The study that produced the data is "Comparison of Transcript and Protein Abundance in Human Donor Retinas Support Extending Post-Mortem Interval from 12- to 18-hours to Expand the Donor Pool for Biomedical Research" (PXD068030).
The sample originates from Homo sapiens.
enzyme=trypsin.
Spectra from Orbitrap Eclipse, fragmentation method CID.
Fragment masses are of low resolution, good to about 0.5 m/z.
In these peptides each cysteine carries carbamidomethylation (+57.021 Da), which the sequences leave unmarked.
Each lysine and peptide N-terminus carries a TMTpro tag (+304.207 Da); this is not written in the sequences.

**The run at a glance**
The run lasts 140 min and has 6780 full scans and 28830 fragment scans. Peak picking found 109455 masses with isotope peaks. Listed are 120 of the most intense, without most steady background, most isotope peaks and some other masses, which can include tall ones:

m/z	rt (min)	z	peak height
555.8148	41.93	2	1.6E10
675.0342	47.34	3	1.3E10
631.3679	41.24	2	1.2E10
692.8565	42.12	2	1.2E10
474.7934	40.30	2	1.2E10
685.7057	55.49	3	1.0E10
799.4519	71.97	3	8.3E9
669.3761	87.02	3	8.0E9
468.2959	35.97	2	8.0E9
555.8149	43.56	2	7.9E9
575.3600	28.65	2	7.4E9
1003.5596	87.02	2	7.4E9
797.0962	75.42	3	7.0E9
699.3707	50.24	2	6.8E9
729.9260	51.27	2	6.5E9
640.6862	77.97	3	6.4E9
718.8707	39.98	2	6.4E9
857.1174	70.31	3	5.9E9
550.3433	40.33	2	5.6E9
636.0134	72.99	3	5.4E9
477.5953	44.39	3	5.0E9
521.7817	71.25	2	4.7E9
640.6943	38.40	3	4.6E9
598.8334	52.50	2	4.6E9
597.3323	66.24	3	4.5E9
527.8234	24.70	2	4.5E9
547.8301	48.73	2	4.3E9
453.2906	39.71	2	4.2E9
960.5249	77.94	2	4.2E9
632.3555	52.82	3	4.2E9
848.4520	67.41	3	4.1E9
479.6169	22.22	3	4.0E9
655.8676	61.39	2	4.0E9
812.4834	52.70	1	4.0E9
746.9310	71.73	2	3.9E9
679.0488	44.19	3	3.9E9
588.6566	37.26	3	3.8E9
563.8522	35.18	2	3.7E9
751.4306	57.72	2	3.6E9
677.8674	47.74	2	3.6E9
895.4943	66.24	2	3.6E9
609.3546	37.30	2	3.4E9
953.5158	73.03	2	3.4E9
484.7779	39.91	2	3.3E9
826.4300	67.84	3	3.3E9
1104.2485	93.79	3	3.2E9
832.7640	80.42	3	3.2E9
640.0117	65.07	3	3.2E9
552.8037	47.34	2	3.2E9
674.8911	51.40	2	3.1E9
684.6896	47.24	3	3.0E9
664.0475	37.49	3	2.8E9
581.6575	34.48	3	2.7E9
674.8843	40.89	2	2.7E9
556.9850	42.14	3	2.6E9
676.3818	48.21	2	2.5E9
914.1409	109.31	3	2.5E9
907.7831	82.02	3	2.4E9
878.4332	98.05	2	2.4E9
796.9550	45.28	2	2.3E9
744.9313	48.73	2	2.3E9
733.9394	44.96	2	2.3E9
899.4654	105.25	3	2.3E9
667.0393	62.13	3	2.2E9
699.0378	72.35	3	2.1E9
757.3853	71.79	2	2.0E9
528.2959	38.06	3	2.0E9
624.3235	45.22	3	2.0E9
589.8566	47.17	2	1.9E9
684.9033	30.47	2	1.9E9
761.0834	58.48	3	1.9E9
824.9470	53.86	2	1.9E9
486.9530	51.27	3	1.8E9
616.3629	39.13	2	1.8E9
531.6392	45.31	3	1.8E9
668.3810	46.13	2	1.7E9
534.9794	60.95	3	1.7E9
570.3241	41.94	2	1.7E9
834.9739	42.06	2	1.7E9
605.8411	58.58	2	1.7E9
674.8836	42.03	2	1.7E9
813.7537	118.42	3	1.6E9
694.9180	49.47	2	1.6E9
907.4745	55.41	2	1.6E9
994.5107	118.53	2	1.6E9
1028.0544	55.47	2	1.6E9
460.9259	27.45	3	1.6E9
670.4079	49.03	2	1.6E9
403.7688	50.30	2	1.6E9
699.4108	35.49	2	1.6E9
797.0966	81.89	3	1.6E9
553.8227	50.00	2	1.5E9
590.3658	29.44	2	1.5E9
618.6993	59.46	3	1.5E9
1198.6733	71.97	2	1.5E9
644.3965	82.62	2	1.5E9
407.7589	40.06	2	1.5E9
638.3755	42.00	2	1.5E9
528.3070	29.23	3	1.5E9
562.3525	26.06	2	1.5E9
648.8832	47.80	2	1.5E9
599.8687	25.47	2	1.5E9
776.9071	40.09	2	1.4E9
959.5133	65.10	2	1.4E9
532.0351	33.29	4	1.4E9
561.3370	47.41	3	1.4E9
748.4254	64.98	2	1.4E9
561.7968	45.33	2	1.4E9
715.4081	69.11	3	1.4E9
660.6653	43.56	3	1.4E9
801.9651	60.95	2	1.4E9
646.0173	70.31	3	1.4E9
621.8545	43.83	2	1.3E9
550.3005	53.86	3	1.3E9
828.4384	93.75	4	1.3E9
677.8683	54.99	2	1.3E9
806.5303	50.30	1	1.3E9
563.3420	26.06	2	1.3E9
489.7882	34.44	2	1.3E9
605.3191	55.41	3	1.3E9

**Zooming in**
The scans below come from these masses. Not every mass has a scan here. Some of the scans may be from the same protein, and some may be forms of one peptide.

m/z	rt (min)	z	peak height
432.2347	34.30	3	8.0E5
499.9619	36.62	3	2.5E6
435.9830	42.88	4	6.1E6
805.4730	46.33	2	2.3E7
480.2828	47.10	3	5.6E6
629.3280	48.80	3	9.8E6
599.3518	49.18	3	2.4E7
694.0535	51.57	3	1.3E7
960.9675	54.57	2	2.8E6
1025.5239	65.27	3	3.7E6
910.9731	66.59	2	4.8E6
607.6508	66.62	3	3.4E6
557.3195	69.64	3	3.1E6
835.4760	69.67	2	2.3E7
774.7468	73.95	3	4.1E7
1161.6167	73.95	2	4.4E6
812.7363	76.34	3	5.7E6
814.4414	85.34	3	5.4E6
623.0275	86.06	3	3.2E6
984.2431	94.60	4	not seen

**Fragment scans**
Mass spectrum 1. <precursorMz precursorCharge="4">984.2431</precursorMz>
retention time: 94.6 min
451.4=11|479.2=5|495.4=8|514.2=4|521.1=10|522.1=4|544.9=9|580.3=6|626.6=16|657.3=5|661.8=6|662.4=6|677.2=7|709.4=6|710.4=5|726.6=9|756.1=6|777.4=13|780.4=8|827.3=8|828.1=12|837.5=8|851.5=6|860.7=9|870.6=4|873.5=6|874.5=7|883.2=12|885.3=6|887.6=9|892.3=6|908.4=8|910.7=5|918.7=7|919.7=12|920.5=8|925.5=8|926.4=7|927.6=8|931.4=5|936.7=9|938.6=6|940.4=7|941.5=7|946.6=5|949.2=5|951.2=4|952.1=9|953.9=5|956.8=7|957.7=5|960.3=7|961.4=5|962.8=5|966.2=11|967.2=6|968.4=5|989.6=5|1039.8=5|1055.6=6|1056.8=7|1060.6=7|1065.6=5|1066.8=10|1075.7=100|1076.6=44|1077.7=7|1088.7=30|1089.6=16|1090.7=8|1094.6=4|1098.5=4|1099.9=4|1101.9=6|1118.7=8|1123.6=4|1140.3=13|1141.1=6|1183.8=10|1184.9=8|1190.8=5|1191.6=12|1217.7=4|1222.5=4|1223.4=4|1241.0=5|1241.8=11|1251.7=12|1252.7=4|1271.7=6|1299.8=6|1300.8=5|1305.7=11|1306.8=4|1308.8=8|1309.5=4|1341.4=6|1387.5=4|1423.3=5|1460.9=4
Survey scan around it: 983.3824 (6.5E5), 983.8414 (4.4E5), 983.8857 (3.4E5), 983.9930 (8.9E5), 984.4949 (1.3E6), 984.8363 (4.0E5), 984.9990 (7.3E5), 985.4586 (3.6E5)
Leading candidate: NVLSSLAVYAEDSEPESDGEAGIEAVGSAAEEK at M+2
Estimated confidence: 0.99
Peak labels: 451.4 -> y1; 495.4 -> b7++; 544.9 -> b8++; 580.3 -> y2; 626.6 -> b9++; 709.4 -> y3; 726.6 -> b11++; 777.4 -> a5; 780.4 -> y4; 851.5 -> y5; 918.7 -> b6; 938.6 -> y6; 989.6 -> b7; 1066.8 -> y19-H2O++; 1075.7 -> y19++; 1088.7 -> b8; 1089.6 -> b8 isotope; 1094.6 -> y8; 1140.3 -> y20++; 1183.8 -> y21++; 1251.7 -> b9; 1252.7 -> b9 isotope; 1305.7 -> y23++ or b10-NH3

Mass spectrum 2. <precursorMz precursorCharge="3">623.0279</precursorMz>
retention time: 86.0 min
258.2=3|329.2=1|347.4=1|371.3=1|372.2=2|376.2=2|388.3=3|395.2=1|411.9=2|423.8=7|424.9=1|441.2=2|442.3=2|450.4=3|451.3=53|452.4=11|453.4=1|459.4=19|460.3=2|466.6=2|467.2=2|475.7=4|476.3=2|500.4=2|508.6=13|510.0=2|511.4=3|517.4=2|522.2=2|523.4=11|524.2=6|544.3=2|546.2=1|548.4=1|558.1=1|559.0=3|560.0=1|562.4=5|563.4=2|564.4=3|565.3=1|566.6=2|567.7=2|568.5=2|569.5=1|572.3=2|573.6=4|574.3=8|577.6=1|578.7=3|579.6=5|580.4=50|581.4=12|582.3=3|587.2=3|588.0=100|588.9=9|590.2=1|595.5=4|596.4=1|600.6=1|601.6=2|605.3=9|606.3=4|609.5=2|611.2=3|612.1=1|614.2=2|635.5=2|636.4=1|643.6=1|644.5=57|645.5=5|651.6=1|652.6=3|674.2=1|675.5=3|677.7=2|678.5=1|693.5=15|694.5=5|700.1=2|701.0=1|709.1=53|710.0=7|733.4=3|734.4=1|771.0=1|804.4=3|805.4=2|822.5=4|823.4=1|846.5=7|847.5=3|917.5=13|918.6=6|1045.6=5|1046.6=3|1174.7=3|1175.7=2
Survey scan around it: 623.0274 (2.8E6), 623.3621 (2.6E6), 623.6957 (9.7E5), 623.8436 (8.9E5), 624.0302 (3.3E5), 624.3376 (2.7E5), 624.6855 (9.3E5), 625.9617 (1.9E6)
Leading candidate: ALEDLAQELEK
Estimated confidence: 0.99
Peak labels: 423.8 -> b5++; 451.3 -> y1; 452.4 -> y1 isotope; 459.4 -> b6++; 475.7 -> y5++; 511.4 -> y6++; 523.4 -> b7++; 562.4 -> y2-H2O; 563.4 -> y2-H2O isotope; 580.4 -> y2; 581.4 -> y2 isotope; 588.0 -> b8++; 644.5 -> b9++; 675.5 -> y3-H2O; 693.5 -> y3; 694.5 -> y3 isotope; 709.1 -> b10++; 733.4 -> b4; 734.4 -> b4 isotope; 822.5 -> y4; 823.4 -> y4 isotope; 846.5 -> b5; 847.5 -> b5 isotope; 917.5 -> b6; 918.6 -> b6 isotope; 1045.6 -> b7; 1046.6 -> b7 isotope; 1174.7 -> b8; 1175.7 -> b8 isotope

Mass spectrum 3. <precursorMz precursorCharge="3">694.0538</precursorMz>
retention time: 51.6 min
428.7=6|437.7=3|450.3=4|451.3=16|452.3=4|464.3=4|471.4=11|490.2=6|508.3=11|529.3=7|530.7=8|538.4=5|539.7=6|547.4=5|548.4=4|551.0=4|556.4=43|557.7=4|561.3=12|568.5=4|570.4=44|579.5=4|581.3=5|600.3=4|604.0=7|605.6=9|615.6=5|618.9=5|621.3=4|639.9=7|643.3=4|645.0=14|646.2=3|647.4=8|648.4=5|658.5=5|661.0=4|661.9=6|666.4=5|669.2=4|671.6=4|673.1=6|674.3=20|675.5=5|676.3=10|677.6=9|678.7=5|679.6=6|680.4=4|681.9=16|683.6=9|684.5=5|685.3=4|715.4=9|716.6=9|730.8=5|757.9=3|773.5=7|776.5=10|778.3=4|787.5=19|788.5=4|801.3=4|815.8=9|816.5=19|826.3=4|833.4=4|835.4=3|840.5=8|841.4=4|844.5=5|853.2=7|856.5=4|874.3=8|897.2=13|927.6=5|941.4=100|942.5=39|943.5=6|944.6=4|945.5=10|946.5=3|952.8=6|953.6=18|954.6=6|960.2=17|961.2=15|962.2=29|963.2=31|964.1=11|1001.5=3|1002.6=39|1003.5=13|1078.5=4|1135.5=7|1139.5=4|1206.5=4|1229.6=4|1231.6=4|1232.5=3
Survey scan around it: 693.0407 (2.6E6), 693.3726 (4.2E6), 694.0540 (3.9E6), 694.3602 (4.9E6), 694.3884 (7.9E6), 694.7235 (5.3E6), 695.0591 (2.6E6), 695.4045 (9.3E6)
Leading candidate: AQGLLSAGHPEGEQIIR
Estimated confidence: 0.99
Peak labels: 471.4 -> y8++; 529.3 -> y4; 530.7 -> y9-H2O++; 561.3 -> b3; 570.4 -> b9++; 674.3 -> b4 or b11-H2O++; 683.6 -> b11++; 715.4 -> y6; 776.5 -> b13++; 787.5 -> b5; 788.5 -> b5 isotope; 897.2 -> b15++; 927.6 -> b7-H2O; 941.4 -> y8; 942.5 -> y8 isotope; 945.5 -> b7; 946.5 -> b7 isotope; 953.6 -> b16++; 1002.6 -> b8; 1003.5 -> b8 isotope; 1078.5 -> y9; 1135.5 -> y10; 1139.5 -> b9; 1206.5 -> y11

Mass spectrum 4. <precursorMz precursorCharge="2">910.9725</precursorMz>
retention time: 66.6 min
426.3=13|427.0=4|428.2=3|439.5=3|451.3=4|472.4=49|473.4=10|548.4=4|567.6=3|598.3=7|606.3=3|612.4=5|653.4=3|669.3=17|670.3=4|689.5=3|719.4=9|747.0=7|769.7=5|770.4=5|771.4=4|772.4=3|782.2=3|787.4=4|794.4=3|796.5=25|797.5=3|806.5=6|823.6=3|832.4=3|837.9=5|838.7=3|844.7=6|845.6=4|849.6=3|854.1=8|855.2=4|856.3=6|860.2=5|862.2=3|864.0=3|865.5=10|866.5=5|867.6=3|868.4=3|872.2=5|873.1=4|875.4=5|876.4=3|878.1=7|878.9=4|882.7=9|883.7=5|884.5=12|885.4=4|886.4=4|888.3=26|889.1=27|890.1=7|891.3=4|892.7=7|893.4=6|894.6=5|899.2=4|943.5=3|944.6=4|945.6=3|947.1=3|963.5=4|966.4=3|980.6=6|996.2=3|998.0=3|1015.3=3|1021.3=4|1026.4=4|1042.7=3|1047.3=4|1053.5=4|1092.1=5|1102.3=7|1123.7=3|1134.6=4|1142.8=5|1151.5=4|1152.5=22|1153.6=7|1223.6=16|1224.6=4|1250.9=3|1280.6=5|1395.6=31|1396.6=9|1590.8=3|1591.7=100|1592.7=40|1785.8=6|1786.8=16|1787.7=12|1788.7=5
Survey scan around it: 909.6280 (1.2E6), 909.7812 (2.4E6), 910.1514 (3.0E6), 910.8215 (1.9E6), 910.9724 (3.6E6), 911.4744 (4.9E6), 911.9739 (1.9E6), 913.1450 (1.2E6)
Leading candidate: SITLSCSVAGDPVPN
Estimated confidence: 0.99
Peak labels: 426.3 -> y4; 598.3 -> y6; 606.3 -> b3; 669.3 -> y7; 670.3 -> y7 isotope; 719.4 -> b4; 806.5 -> b5; 966.4 -> b6; 1015.3 -> y10; 1053.5 -> b7; 1102.3 -> y11; 1134.6 -> b8-H2O; 1152.5 -> b8; 1153.6 -> b8 isotope; 1223.6 -> b9; 1224.6 -> b9 isotope; 1280.6 -> b10; 1395.6 -> b11; 1396.6 -> b11 isotope; 1591.7 -> b13; 1592.7 -> b13 isotope

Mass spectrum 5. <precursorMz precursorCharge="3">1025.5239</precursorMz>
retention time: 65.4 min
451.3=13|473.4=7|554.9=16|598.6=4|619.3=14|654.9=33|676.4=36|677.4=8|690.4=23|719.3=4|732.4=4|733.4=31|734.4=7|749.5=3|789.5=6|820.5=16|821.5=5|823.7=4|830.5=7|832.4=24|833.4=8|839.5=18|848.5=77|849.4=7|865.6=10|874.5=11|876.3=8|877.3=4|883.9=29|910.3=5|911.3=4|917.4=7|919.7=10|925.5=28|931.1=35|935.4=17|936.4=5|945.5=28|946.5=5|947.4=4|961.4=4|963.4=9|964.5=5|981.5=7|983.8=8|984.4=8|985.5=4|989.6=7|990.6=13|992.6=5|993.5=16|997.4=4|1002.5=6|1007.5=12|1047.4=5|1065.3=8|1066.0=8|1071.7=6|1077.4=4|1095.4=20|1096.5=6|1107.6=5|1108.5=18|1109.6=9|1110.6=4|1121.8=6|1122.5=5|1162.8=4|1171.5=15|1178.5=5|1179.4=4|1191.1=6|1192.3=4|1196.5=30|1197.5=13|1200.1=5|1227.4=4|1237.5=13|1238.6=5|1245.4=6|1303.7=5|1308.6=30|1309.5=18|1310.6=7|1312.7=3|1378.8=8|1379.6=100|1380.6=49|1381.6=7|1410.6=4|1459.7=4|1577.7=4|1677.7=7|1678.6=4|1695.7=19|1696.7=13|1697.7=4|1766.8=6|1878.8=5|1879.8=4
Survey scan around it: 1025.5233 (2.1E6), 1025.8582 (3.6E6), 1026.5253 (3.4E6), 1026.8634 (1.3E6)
Leading candidate: DNQGILYEAAPTSTLTCDSGPQK
Estimated confidence: 0.99
Peak labels: 451.3 -> y1; 554.9 -> b7++; 619.3 -> b8++; 654.9 -> b9++; 676.4 -> y3; 677.4 -> y3 isotope; 690.4 -> b10++; 719.3 -> b4; 733.4 -> y4; 734.4 -> y4 isotope; 749.5 -> y11++; 789.5 -> b12++; 820.5 -> y5; 821.5 -> y5 isotope; 832.4 -> b5; 833.4 -> b5 isotope; 839.5 -> y13-H2O++; 848.5 -> y13++; 874.5 -> b14-H2O++; 883.9 -> y14++ or b14++; 919.7 -> y15++; 931.1 -> b15-H2O++; 935.4 -> y6; 936.4 -> y6 isotope; 945.5 -> b6; 946.5 -> b6 isotope; 990.6 -> b16++; 1077.4 -> y7-H2O; 1095.4 -> y7; 1096.5 -> y7 isotope; 1108.5 -> b7; 1109.6 -> b7 isotope; 1171.5 -> b19++; 1196.5 -> y8; 1197.5 -> y8 isotope; 1200.1 -> b20++; 1237.5 -> b8; 1238.6 -> b8 isotope; 1308.6 -> b9; 1312.7 -> b22++; 1379.6 -> b10; 1380.6 -> b10 isotope; 1410.6 -> y10; 1577.7 -> b12; 1695.7 -> y13; 1696.7 -> y13 isotope; 1766.8 -> y14

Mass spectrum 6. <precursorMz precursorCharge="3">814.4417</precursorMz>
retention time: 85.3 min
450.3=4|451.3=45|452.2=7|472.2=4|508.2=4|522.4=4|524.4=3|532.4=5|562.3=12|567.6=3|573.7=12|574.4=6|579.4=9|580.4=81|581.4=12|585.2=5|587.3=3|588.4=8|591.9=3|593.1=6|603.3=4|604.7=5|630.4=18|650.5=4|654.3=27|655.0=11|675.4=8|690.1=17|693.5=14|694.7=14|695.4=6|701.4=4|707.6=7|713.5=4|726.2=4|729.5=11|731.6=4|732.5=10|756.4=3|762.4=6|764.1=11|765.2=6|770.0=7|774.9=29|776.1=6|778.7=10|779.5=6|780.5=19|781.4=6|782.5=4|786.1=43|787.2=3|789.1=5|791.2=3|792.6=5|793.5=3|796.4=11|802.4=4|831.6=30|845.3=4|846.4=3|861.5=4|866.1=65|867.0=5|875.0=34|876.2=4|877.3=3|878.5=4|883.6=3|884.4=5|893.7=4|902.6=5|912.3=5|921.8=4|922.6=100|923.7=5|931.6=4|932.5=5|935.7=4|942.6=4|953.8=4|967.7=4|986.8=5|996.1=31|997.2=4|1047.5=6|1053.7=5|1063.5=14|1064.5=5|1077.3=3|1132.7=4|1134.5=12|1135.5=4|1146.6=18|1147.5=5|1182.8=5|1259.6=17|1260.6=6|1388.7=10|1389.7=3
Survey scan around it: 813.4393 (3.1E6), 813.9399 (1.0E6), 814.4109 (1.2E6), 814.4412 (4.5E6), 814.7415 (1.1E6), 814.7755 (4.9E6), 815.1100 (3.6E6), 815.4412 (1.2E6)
Leading candidate: EGALGEADVIECLSLEK
Estimated confidence: 0.99
Peak labels: 451.3 -> y1; 452.2 -> y1 isotope; 562.3 -> b3; 573.7 -> b9++; 580.4 -> y2; 581.4 -> y2 isotope; 630.4 -> b10++; 675.4 -> b4; 693.5 -> y3; 732.5 -> b5; 762.4 -> y4-H2O; 774.9 -> b12++; 780.5 -> y4; 781.4 -> y4 isotope; 831.6 -> b13++; 861.5 -> b6; 866.1 -> b14-H2O++; 875.0 -> b14++; 893.7 -> y5; 922.6 -> b15-H2O++; 932.5 -> b7; 996.1 -> b16++; 1047.5 -> b8; 1146.6 -> b9; 1147.5 -> b9 isotope; 1259.6 -> b10; 1260.6 -> b10 isotope; 1388.7 -> b11; 1389.7 -> b11 isotope

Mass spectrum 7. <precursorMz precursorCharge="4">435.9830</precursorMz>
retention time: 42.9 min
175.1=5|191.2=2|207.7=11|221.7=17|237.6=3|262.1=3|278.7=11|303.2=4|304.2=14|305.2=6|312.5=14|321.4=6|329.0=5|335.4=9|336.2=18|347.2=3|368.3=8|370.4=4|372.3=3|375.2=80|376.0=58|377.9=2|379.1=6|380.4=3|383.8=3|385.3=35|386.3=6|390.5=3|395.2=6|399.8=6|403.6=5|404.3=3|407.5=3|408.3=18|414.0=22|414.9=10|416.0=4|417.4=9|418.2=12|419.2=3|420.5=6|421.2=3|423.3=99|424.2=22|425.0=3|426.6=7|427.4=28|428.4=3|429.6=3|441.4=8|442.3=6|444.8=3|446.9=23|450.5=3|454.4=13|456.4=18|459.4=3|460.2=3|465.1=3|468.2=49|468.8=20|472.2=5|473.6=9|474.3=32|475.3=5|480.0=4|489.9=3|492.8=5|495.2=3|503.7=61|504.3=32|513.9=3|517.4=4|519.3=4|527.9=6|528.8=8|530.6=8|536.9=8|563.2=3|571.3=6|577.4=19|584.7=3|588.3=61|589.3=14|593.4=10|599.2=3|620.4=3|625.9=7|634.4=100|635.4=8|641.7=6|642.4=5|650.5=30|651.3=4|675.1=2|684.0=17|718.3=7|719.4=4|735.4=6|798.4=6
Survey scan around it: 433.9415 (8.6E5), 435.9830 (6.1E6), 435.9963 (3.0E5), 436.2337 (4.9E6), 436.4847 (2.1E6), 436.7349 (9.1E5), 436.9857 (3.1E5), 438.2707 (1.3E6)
Leading candidate: HNLEHAFNVAER
Estimated confidence: 0.99
Peak labels: 175.1 -> y1; 221.7 -> b1++; 278.7 -> b2++; 304.2 -> y2; 335.4 -> b3++; 368.3 -> y6++; 375.2 -> y3; 385.3 -> b7+++; 423.3 -> b8+++; 456.4 -> b9+++ or y4-H2O; 468.2 -> b5++; 474.3 -> y4; 475.3 -> y4 isotope; 503.7 -> b6++; 536.9 -> y9++; 577.4 -> b7++; 588.3 -> y5; 589.3 -> y5 isotope; 593.4 -> y10++; 634.4 -> b8++; 650.5 -> y11++; 684.0 -> b9++; 735.4 -> y6; 798.4 -> b4

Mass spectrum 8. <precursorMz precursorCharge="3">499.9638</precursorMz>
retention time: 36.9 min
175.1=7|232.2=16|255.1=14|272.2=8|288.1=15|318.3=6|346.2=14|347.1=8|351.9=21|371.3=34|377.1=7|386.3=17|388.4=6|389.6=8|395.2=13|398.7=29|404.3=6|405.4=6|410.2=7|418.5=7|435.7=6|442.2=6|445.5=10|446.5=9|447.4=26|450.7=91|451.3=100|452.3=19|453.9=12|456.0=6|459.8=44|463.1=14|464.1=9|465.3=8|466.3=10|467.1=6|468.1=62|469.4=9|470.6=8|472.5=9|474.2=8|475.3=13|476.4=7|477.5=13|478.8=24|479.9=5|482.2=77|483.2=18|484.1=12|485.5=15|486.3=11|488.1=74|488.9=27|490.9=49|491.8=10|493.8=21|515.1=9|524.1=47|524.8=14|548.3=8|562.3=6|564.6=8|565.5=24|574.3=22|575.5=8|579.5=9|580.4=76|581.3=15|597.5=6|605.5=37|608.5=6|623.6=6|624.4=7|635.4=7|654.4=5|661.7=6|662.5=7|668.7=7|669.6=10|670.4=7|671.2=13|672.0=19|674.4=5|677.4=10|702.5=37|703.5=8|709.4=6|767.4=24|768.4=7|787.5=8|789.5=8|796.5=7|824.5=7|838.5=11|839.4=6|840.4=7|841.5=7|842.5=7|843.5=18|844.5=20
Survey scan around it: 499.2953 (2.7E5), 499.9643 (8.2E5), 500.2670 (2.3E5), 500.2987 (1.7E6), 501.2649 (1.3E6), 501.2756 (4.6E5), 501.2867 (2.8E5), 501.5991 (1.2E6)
Leading candidate: GIVQSEEK
Estimated confidence: 0.99
Peak labels: 351.9 -> b4++; 395.2 -> b5++; 398.7 -> y4++; 447.4 -> a2; 450.7 -> b6-H2O++; 451.3 -> y1; 452.3 -> y1 isotope; 459.8 -> b6++; 463.1 -> y5++; 475.3 -> b2; 524.1 -> b7++; 574.3 -> b3; 575.5 -> b3 isotope; 580.4 -> y2; 581.3 -> y2 isotope; 702.5 -> b4; 703.5 -> b4 isotope; 709.4 -> y3; 789.5 -> b5; 796.5 -> y4

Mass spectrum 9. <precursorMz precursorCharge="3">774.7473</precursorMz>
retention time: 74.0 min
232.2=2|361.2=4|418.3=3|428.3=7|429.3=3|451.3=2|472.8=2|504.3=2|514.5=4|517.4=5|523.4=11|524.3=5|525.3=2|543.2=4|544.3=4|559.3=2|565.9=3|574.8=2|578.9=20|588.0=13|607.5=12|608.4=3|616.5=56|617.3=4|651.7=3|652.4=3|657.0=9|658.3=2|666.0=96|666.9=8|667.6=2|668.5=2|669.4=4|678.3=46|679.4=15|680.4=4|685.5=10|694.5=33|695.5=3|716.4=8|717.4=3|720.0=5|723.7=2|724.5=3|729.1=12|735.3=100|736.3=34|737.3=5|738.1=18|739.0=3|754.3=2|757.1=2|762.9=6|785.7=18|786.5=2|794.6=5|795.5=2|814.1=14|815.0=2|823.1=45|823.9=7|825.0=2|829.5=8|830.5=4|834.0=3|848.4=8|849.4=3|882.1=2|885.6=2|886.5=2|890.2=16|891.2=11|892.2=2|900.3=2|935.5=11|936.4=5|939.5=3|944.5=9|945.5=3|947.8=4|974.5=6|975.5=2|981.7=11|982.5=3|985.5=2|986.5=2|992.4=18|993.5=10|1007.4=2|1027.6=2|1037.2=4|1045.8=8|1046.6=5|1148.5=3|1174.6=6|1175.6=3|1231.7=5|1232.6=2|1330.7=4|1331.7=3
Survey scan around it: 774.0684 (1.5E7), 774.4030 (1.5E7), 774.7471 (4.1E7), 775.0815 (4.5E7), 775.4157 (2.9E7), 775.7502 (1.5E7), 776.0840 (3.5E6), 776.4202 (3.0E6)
Leading candidate: LVAQLDTEGVGSLGPGYEGR
Estimated confidence: 0.99
Peak labels: 232.2 -> y2; 361.2 -> y3; 418.3 -> b1; 517.4 -> b2; 523.4 -> b7++; 574.8 -> y12++; 588.0 -> b8++; 616.5 -> b9++; 657.0 -> b10-H2O++; 666.0 -> b10++; 678.3 -> y6; 679.4 -> y6 isotope; 685.5 -> b11-H2O++; 694.5 -> b11++; 716.4 -> b4; 729.1 -> b12-H2O++; 735.3 -> y7; 736.3 -> y7 isotope; 738.1 -> b12++; 785.7 -> b13-H2O++; 814.1 -> b14-H2O++; 823.1 -> b14++; 829.5 -> b5; 830.5 -> b5 isotope; 848.4 -> y8; 849.4 -> y8 isotope; 935.5 -> y9; 936.4 -> y9 isotope; 944.5 -> b6; 945.5 -> b6 isotope; 981.7 -> b17++; 992.4 -> y10; 993.5 -> y10 isotope; 1148.5 -> y12; 1174.6 -> b8; 1175.6 -> b8 isotope; 1231.7 -> b9; 1232.6 -> b9 isotope; 1330.7 -> b10; 1331.7 -> b10 isotope

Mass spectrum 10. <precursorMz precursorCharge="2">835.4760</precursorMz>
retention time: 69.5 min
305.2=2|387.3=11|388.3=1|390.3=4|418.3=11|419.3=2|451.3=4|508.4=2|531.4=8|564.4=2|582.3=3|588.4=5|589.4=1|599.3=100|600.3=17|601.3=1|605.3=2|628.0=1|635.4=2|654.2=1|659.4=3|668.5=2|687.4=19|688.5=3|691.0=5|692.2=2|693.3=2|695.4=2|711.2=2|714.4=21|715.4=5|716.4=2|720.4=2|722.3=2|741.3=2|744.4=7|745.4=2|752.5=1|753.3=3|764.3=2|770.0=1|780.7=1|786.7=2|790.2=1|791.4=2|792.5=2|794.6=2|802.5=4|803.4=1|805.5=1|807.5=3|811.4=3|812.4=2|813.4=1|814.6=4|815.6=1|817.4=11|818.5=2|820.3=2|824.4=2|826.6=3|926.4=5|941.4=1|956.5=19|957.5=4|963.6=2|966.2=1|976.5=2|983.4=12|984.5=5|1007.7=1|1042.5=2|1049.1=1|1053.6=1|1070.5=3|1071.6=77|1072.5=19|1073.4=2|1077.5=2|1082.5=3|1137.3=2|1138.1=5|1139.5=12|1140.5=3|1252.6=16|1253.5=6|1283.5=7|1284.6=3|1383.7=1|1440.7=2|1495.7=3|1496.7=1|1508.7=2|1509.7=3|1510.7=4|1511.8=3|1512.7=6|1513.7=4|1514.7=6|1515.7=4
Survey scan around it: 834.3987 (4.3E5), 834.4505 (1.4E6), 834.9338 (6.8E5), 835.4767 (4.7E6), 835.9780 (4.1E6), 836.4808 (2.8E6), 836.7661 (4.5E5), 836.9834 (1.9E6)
Leading candidate: ILGVGPDDPDLVR
Estimated confidence: 0.99
Peak labels: 387.3 -> y3; 388.3 -> y3 isotope; 390.3 -> a1; 418.3 -> b1; 419.3 -> b1 isotope; 531.4 -> b2; 582.3 -> y5-NH3; 588.4 -> b3; 589.4 -> b3 isotope; 599.3 -> y5; 600.3 -> y5 isotope; 659.4 -> a4; 687.4 -> b4; 688.5 -> b4 isotope; 714.4 -> y6; 715.4 -> y6 isotope; 744.4 -> b5; 745.4 -> b5 isotope; 811.4 -> y7-H2O; 826.6 -> precursor-H2O++; 926.4 -> y8; 956.5 -> b7; 957.5 -> b7 isotope; 983.4 -> y9; 984.5 -> y9 isotope; 1071.6 -> b8; 1072.5 -> b8 isotope; 1082.5 -> y10; 1139.5 -> y11; 1140.5 -> y11 isotope; 1252.6 -> y12; 1253.5 -> y12 isotope; 1283.5 -> b10; 1284.6 -> b10 isotope; 1495.7 -> b12; 1496.7 -> b12 isotope

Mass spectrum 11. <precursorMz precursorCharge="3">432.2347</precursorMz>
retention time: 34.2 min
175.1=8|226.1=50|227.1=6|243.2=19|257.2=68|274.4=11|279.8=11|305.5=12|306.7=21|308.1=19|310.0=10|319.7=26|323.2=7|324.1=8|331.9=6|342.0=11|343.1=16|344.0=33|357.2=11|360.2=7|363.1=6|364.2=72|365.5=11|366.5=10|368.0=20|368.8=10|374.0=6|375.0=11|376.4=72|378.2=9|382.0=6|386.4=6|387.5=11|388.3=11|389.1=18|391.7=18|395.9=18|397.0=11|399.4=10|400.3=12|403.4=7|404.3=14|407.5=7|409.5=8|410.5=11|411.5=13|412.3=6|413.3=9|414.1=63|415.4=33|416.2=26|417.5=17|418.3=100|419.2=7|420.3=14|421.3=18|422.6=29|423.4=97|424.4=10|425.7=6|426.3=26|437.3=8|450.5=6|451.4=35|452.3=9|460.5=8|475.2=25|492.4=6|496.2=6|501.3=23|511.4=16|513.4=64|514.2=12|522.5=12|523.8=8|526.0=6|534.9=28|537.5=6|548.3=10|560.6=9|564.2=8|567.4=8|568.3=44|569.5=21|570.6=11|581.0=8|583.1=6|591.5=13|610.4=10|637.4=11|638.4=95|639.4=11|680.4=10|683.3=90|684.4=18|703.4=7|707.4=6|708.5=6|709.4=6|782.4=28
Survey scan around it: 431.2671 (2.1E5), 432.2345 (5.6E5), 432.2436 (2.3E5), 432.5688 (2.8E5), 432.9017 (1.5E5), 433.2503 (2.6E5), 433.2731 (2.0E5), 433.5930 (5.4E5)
Leading candidate: AHVDMYVR
Estimated confidence: 0.99
Peak labels: 175.1 -> y1; 257.2 -> b2++ or y2-NH3; 306.7 -> b3++; 364.2 -> b4++; 376.4 -> b1; 391.7 -> y6++; 420.3 -> y3-NH3; 437.3 -> y3; 460.5 -> y7++; 511.4 -> b6++; 513.4 -> b2; 514.2 -> b2 isotope; 568.3 -> y4; 569.5 -> y4 isotope; 683.3 -> y5; 684.4 -> y5 isotope; 709.4 -> b4-H2O; 782.4 -> y6

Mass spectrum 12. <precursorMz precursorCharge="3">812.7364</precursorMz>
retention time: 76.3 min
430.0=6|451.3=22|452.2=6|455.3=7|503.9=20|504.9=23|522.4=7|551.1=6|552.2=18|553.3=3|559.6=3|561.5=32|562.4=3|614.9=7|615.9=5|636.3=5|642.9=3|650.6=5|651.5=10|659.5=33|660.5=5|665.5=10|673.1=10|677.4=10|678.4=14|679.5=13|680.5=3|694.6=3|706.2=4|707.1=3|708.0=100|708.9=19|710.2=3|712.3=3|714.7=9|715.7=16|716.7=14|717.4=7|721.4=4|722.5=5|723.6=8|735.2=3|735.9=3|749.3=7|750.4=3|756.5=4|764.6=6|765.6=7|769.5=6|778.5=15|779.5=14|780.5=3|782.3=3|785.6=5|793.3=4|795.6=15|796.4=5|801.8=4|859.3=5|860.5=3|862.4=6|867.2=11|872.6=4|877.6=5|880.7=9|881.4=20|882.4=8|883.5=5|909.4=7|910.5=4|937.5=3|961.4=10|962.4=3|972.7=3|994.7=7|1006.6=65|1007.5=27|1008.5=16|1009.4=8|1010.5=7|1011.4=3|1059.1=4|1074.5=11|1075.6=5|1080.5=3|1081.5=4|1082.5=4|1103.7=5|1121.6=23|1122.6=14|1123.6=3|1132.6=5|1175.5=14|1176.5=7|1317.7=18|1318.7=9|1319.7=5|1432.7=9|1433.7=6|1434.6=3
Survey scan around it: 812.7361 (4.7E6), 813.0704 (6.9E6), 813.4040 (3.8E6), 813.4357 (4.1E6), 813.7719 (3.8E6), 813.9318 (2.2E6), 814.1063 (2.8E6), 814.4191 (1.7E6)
Leading candidate: GVMEHLEQQAQGFPEEFR
Estimated confidence: 0.75
Peak labels: 451.3 -> y3; 452.2 -> y3 isotope; 659.5 -> y16+++; 677.4 -> y5; 714.7 -> b10++; 721.4 -> b4; 778.5 -> b11++; 880.7 -> b13++; 881.4 -> y7; 882.4 -> y7 isotope; 1080.5 -> y9

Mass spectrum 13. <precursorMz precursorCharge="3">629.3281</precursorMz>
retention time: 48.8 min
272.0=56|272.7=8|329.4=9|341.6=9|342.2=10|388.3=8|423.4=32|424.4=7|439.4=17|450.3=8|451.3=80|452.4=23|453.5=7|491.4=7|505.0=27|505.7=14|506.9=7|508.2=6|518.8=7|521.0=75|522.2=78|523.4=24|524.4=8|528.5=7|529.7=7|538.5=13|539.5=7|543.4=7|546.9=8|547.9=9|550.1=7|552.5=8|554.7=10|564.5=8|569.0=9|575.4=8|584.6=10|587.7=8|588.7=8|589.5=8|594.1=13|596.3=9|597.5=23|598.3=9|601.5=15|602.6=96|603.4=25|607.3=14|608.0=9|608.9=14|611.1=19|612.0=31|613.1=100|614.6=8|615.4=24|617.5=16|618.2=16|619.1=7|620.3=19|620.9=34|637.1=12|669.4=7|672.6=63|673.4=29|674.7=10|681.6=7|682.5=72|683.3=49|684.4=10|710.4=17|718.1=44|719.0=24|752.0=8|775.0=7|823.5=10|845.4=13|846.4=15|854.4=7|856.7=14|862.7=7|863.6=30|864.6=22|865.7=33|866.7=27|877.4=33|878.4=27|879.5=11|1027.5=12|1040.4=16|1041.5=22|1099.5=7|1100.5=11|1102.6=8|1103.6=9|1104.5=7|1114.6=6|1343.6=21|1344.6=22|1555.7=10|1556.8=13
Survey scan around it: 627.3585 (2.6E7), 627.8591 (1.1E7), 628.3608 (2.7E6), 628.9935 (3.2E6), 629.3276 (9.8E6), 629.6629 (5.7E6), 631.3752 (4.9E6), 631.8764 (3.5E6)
Leading candidate: EYLLQYN(deam)DPNRR
Estimated confidence: 0.40
Next best: EYLLQYNDPN(deam)RR (0.15)
Peak labels, assuming the first: 272.0 -> y4++; 329.4 -> y5++; 588.7 -> y9++; 597.5 -> b2; 598.3 -> b2 isotope; 615.4 -> b7++; 672.6 -> b8++; 682.5 -> a3; 710.4 -> b3; 718.1 -> y11-H2O++; 823.5 -> b4; 856.7 -> b11++; 1114.6 -> b6; 1344.6 -> b8; 1555.7 -> b10

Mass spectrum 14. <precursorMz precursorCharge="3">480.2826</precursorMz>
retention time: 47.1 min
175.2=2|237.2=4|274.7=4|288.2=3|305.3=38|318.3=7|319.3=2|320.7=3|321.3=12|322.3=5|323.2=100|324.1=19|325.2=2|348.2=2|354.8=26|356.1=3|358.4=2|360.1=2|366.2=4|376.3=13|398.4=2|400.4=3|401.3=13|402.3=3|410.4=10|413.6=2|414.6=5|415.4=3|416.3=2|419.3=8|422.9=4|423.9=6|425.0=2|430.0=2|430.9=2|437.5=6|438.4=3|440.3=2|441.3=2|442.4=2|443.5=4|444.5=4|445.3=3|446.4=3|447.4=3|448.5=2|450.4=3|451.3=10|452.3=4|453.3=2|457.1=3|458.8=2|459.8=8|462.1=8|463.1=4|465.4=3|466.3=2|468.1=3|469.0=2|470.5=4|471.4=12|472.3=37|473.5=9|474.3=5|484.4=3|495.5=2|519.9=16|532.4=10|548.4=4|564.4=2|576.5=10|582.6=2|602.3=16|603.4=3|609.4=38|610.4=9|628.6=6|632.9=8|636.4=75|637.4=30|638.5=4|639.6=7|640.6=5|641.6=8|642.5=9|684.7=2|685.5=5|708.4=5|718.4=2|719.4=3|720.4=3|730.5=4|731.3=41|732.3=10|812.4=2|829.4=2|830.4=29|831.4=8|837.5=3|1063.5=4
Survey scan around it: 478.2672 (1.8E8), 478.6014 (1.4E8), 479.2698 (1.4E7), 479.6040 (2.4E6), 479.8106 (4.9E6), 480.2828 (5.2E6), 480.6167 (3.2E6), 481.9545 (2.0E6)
Leading candidate: APEEVHALLR
Estimated confidence: 0.99
Peak labels: 175.2 -> y1; 288.2 -> y2; 305.3 -> y5++; 323.2 -> y8+++; 354.8 -> y6++; 376.3 -> b1; 401.3 -> y3; 402.3 -> y3 isotope; 410.4 -> y7-H2O++; 419.3 -> y7++; 472.3 -> y4; 473.5 -> y4 isotope; 519.9 -> b7++; 532.4 -> y9++; 576.5 -> b8++; 602.3 -> b3; 603.4 -> b3 isotope; 609.4 -> y5; 610.4 -> y5 isotope; 632.9 -> b9++; 708.4 -> y6; 731.3 -> b4; 732.3 -> b4 isotope; 830.4 -> b5; 831.4 -> b5 isotope; 837.5 -> y7; 1063.5 -> y9

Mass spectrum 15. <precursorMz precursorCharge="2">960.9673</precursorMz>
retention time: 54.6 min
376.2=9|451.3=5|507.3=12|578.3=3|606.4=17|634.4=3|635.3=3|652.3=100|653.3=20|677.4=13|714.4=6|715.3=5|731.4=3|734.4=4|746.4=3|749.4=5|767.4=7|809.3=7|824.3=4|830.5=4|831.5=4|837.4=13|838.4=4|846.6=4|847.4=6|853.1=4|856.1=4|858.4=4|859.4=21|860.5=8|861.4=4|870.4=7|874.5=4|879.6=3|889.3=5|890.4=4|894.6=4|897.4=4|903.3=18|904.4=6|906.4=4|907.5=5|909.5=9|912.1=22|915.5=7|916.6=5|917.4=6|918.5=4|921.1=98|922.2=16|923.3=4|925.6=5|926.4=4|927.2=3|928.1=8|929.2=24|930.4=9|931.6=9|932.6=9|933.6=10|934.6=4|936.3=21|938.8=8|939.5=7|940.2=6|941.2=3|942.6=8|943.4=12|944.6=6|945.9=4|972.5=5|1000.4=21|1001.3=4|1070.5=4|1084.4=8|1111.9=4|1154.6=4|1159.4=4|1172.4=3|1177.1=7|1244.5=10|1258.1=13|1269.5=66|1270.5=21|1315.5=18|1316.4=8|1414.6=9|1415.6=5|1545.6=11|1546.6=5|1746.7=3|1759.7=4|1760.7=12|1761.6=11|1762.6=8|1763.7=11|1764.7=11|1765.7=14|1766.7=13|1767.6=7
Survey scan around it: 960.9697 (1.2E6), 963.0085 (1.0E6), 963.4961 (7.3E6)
Leading candidate: AMVACYPGN(deam)GTGYVR
Estimated confidence: 0.99
Peak labels: 376.2 -> b1; 507.3 -> b2; 606.4 -> b3; 652.3 -> y6; 653.3 -> y6 isotope; 677.4 -> b4; 749.4 -> y7-H2O; 767.4 -> y7; 809.3 -> a5; 824.3 -> y8; 837.4 -> b5; 838.4 -> b5 isotope; 903.3 -> y9-H2O; 972.5 -> a6; 1000.4 -> b6; 1001.3 -> b6 isotope; 1084.4 -> y10; 1154.6 -> b8; 1244.5 -> y11; 1269.5 -> b9; 1270.5 -> b9 isotope; 1315.5 -> y12; 1316.4 -> y12 isotope; 1414.6 -> y13; 1415.6 -> y13 isotope; 1545.6 -> y14; 1546.6 -> y14 isotope; 1746.7 -> b14

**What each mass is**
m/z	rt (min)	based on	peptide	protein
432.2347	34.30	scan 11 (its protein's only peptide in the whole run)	AHVDMYVR	TADA2B (rests on one peptide)
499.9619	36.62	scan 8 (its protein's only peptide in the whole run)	GIVQSEEK	EXOC4 (rests on one peptide)
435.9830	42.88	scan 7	HNLEHAFNVAER	SPTB
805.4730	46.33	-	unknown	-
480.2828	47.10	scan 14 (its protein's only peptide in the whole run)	APEEVHALLR	DPY19L3 (rests on one peptide)
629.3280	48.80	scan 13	EYLLQYN(deam)DPNRR (only a guess)	NDUFB4, if the peptide is right
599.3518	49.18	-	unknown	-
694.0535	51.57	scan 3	AQGLLSAGHPEGEQIIR	SPTB
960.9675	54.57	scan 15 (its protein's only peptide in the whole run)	AMVACYPGN(deam)GTGYVR	EGLN1 (or a close relative) (rests on one peptide)
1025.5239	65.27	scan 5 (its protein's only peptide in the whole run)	DNQGILYEAAPTSTLTCDSGPQK	VRK3 (rests on one peptide)
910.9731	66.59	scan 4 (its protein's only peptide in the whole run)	SITLSCSVAGDPVPN	NTRK2 (rests on one peptide)
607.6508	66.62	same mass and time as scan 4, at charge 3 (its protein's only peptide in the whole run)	SITLSCSVAGDPVPN	NTRK2 (rests on one peptide)
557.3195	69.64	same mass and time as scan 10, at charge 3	ILGVGPDDPDLVR	LSS
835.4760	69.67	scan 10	ILGVGPDDPDLVR	LSS
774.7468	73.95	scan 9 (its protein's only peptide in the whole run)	LVAQLDTEGVGSLGPGYEGR	IGSF8 (rests on one peptide)
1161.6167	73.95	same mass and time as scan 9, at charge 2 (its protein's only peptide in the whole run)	LVAQLDTEGVGSLGPGYEGR	IGSF8 (rests on one peptide)
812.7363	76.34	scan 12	GVMEHLEQQAQGFPEEFR (uncertain)	SPTB, if the peptide is right
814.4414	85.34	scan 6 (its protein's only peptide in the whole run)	EGALGEADVIECLSLEK	ARL13B (rests on one peptide)
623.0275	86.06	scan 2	ALEDLAQELEK	SPTB
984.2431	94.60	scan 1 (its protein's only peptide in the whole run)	NVLSSLAVYAEDSEPESDGEAGIEAVGSAAEEK at M+2	SAP30BP (rests on one peptide)

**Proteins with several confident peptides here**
- Scans 2, 3 and 7: 3 peptides of Spectrin beta chain, erythrocytic (SPTB, P11277). These scans cover residues 232-243, 480-490 and 1647-1663 of its 2137 residues. Scan 12 may belong here too.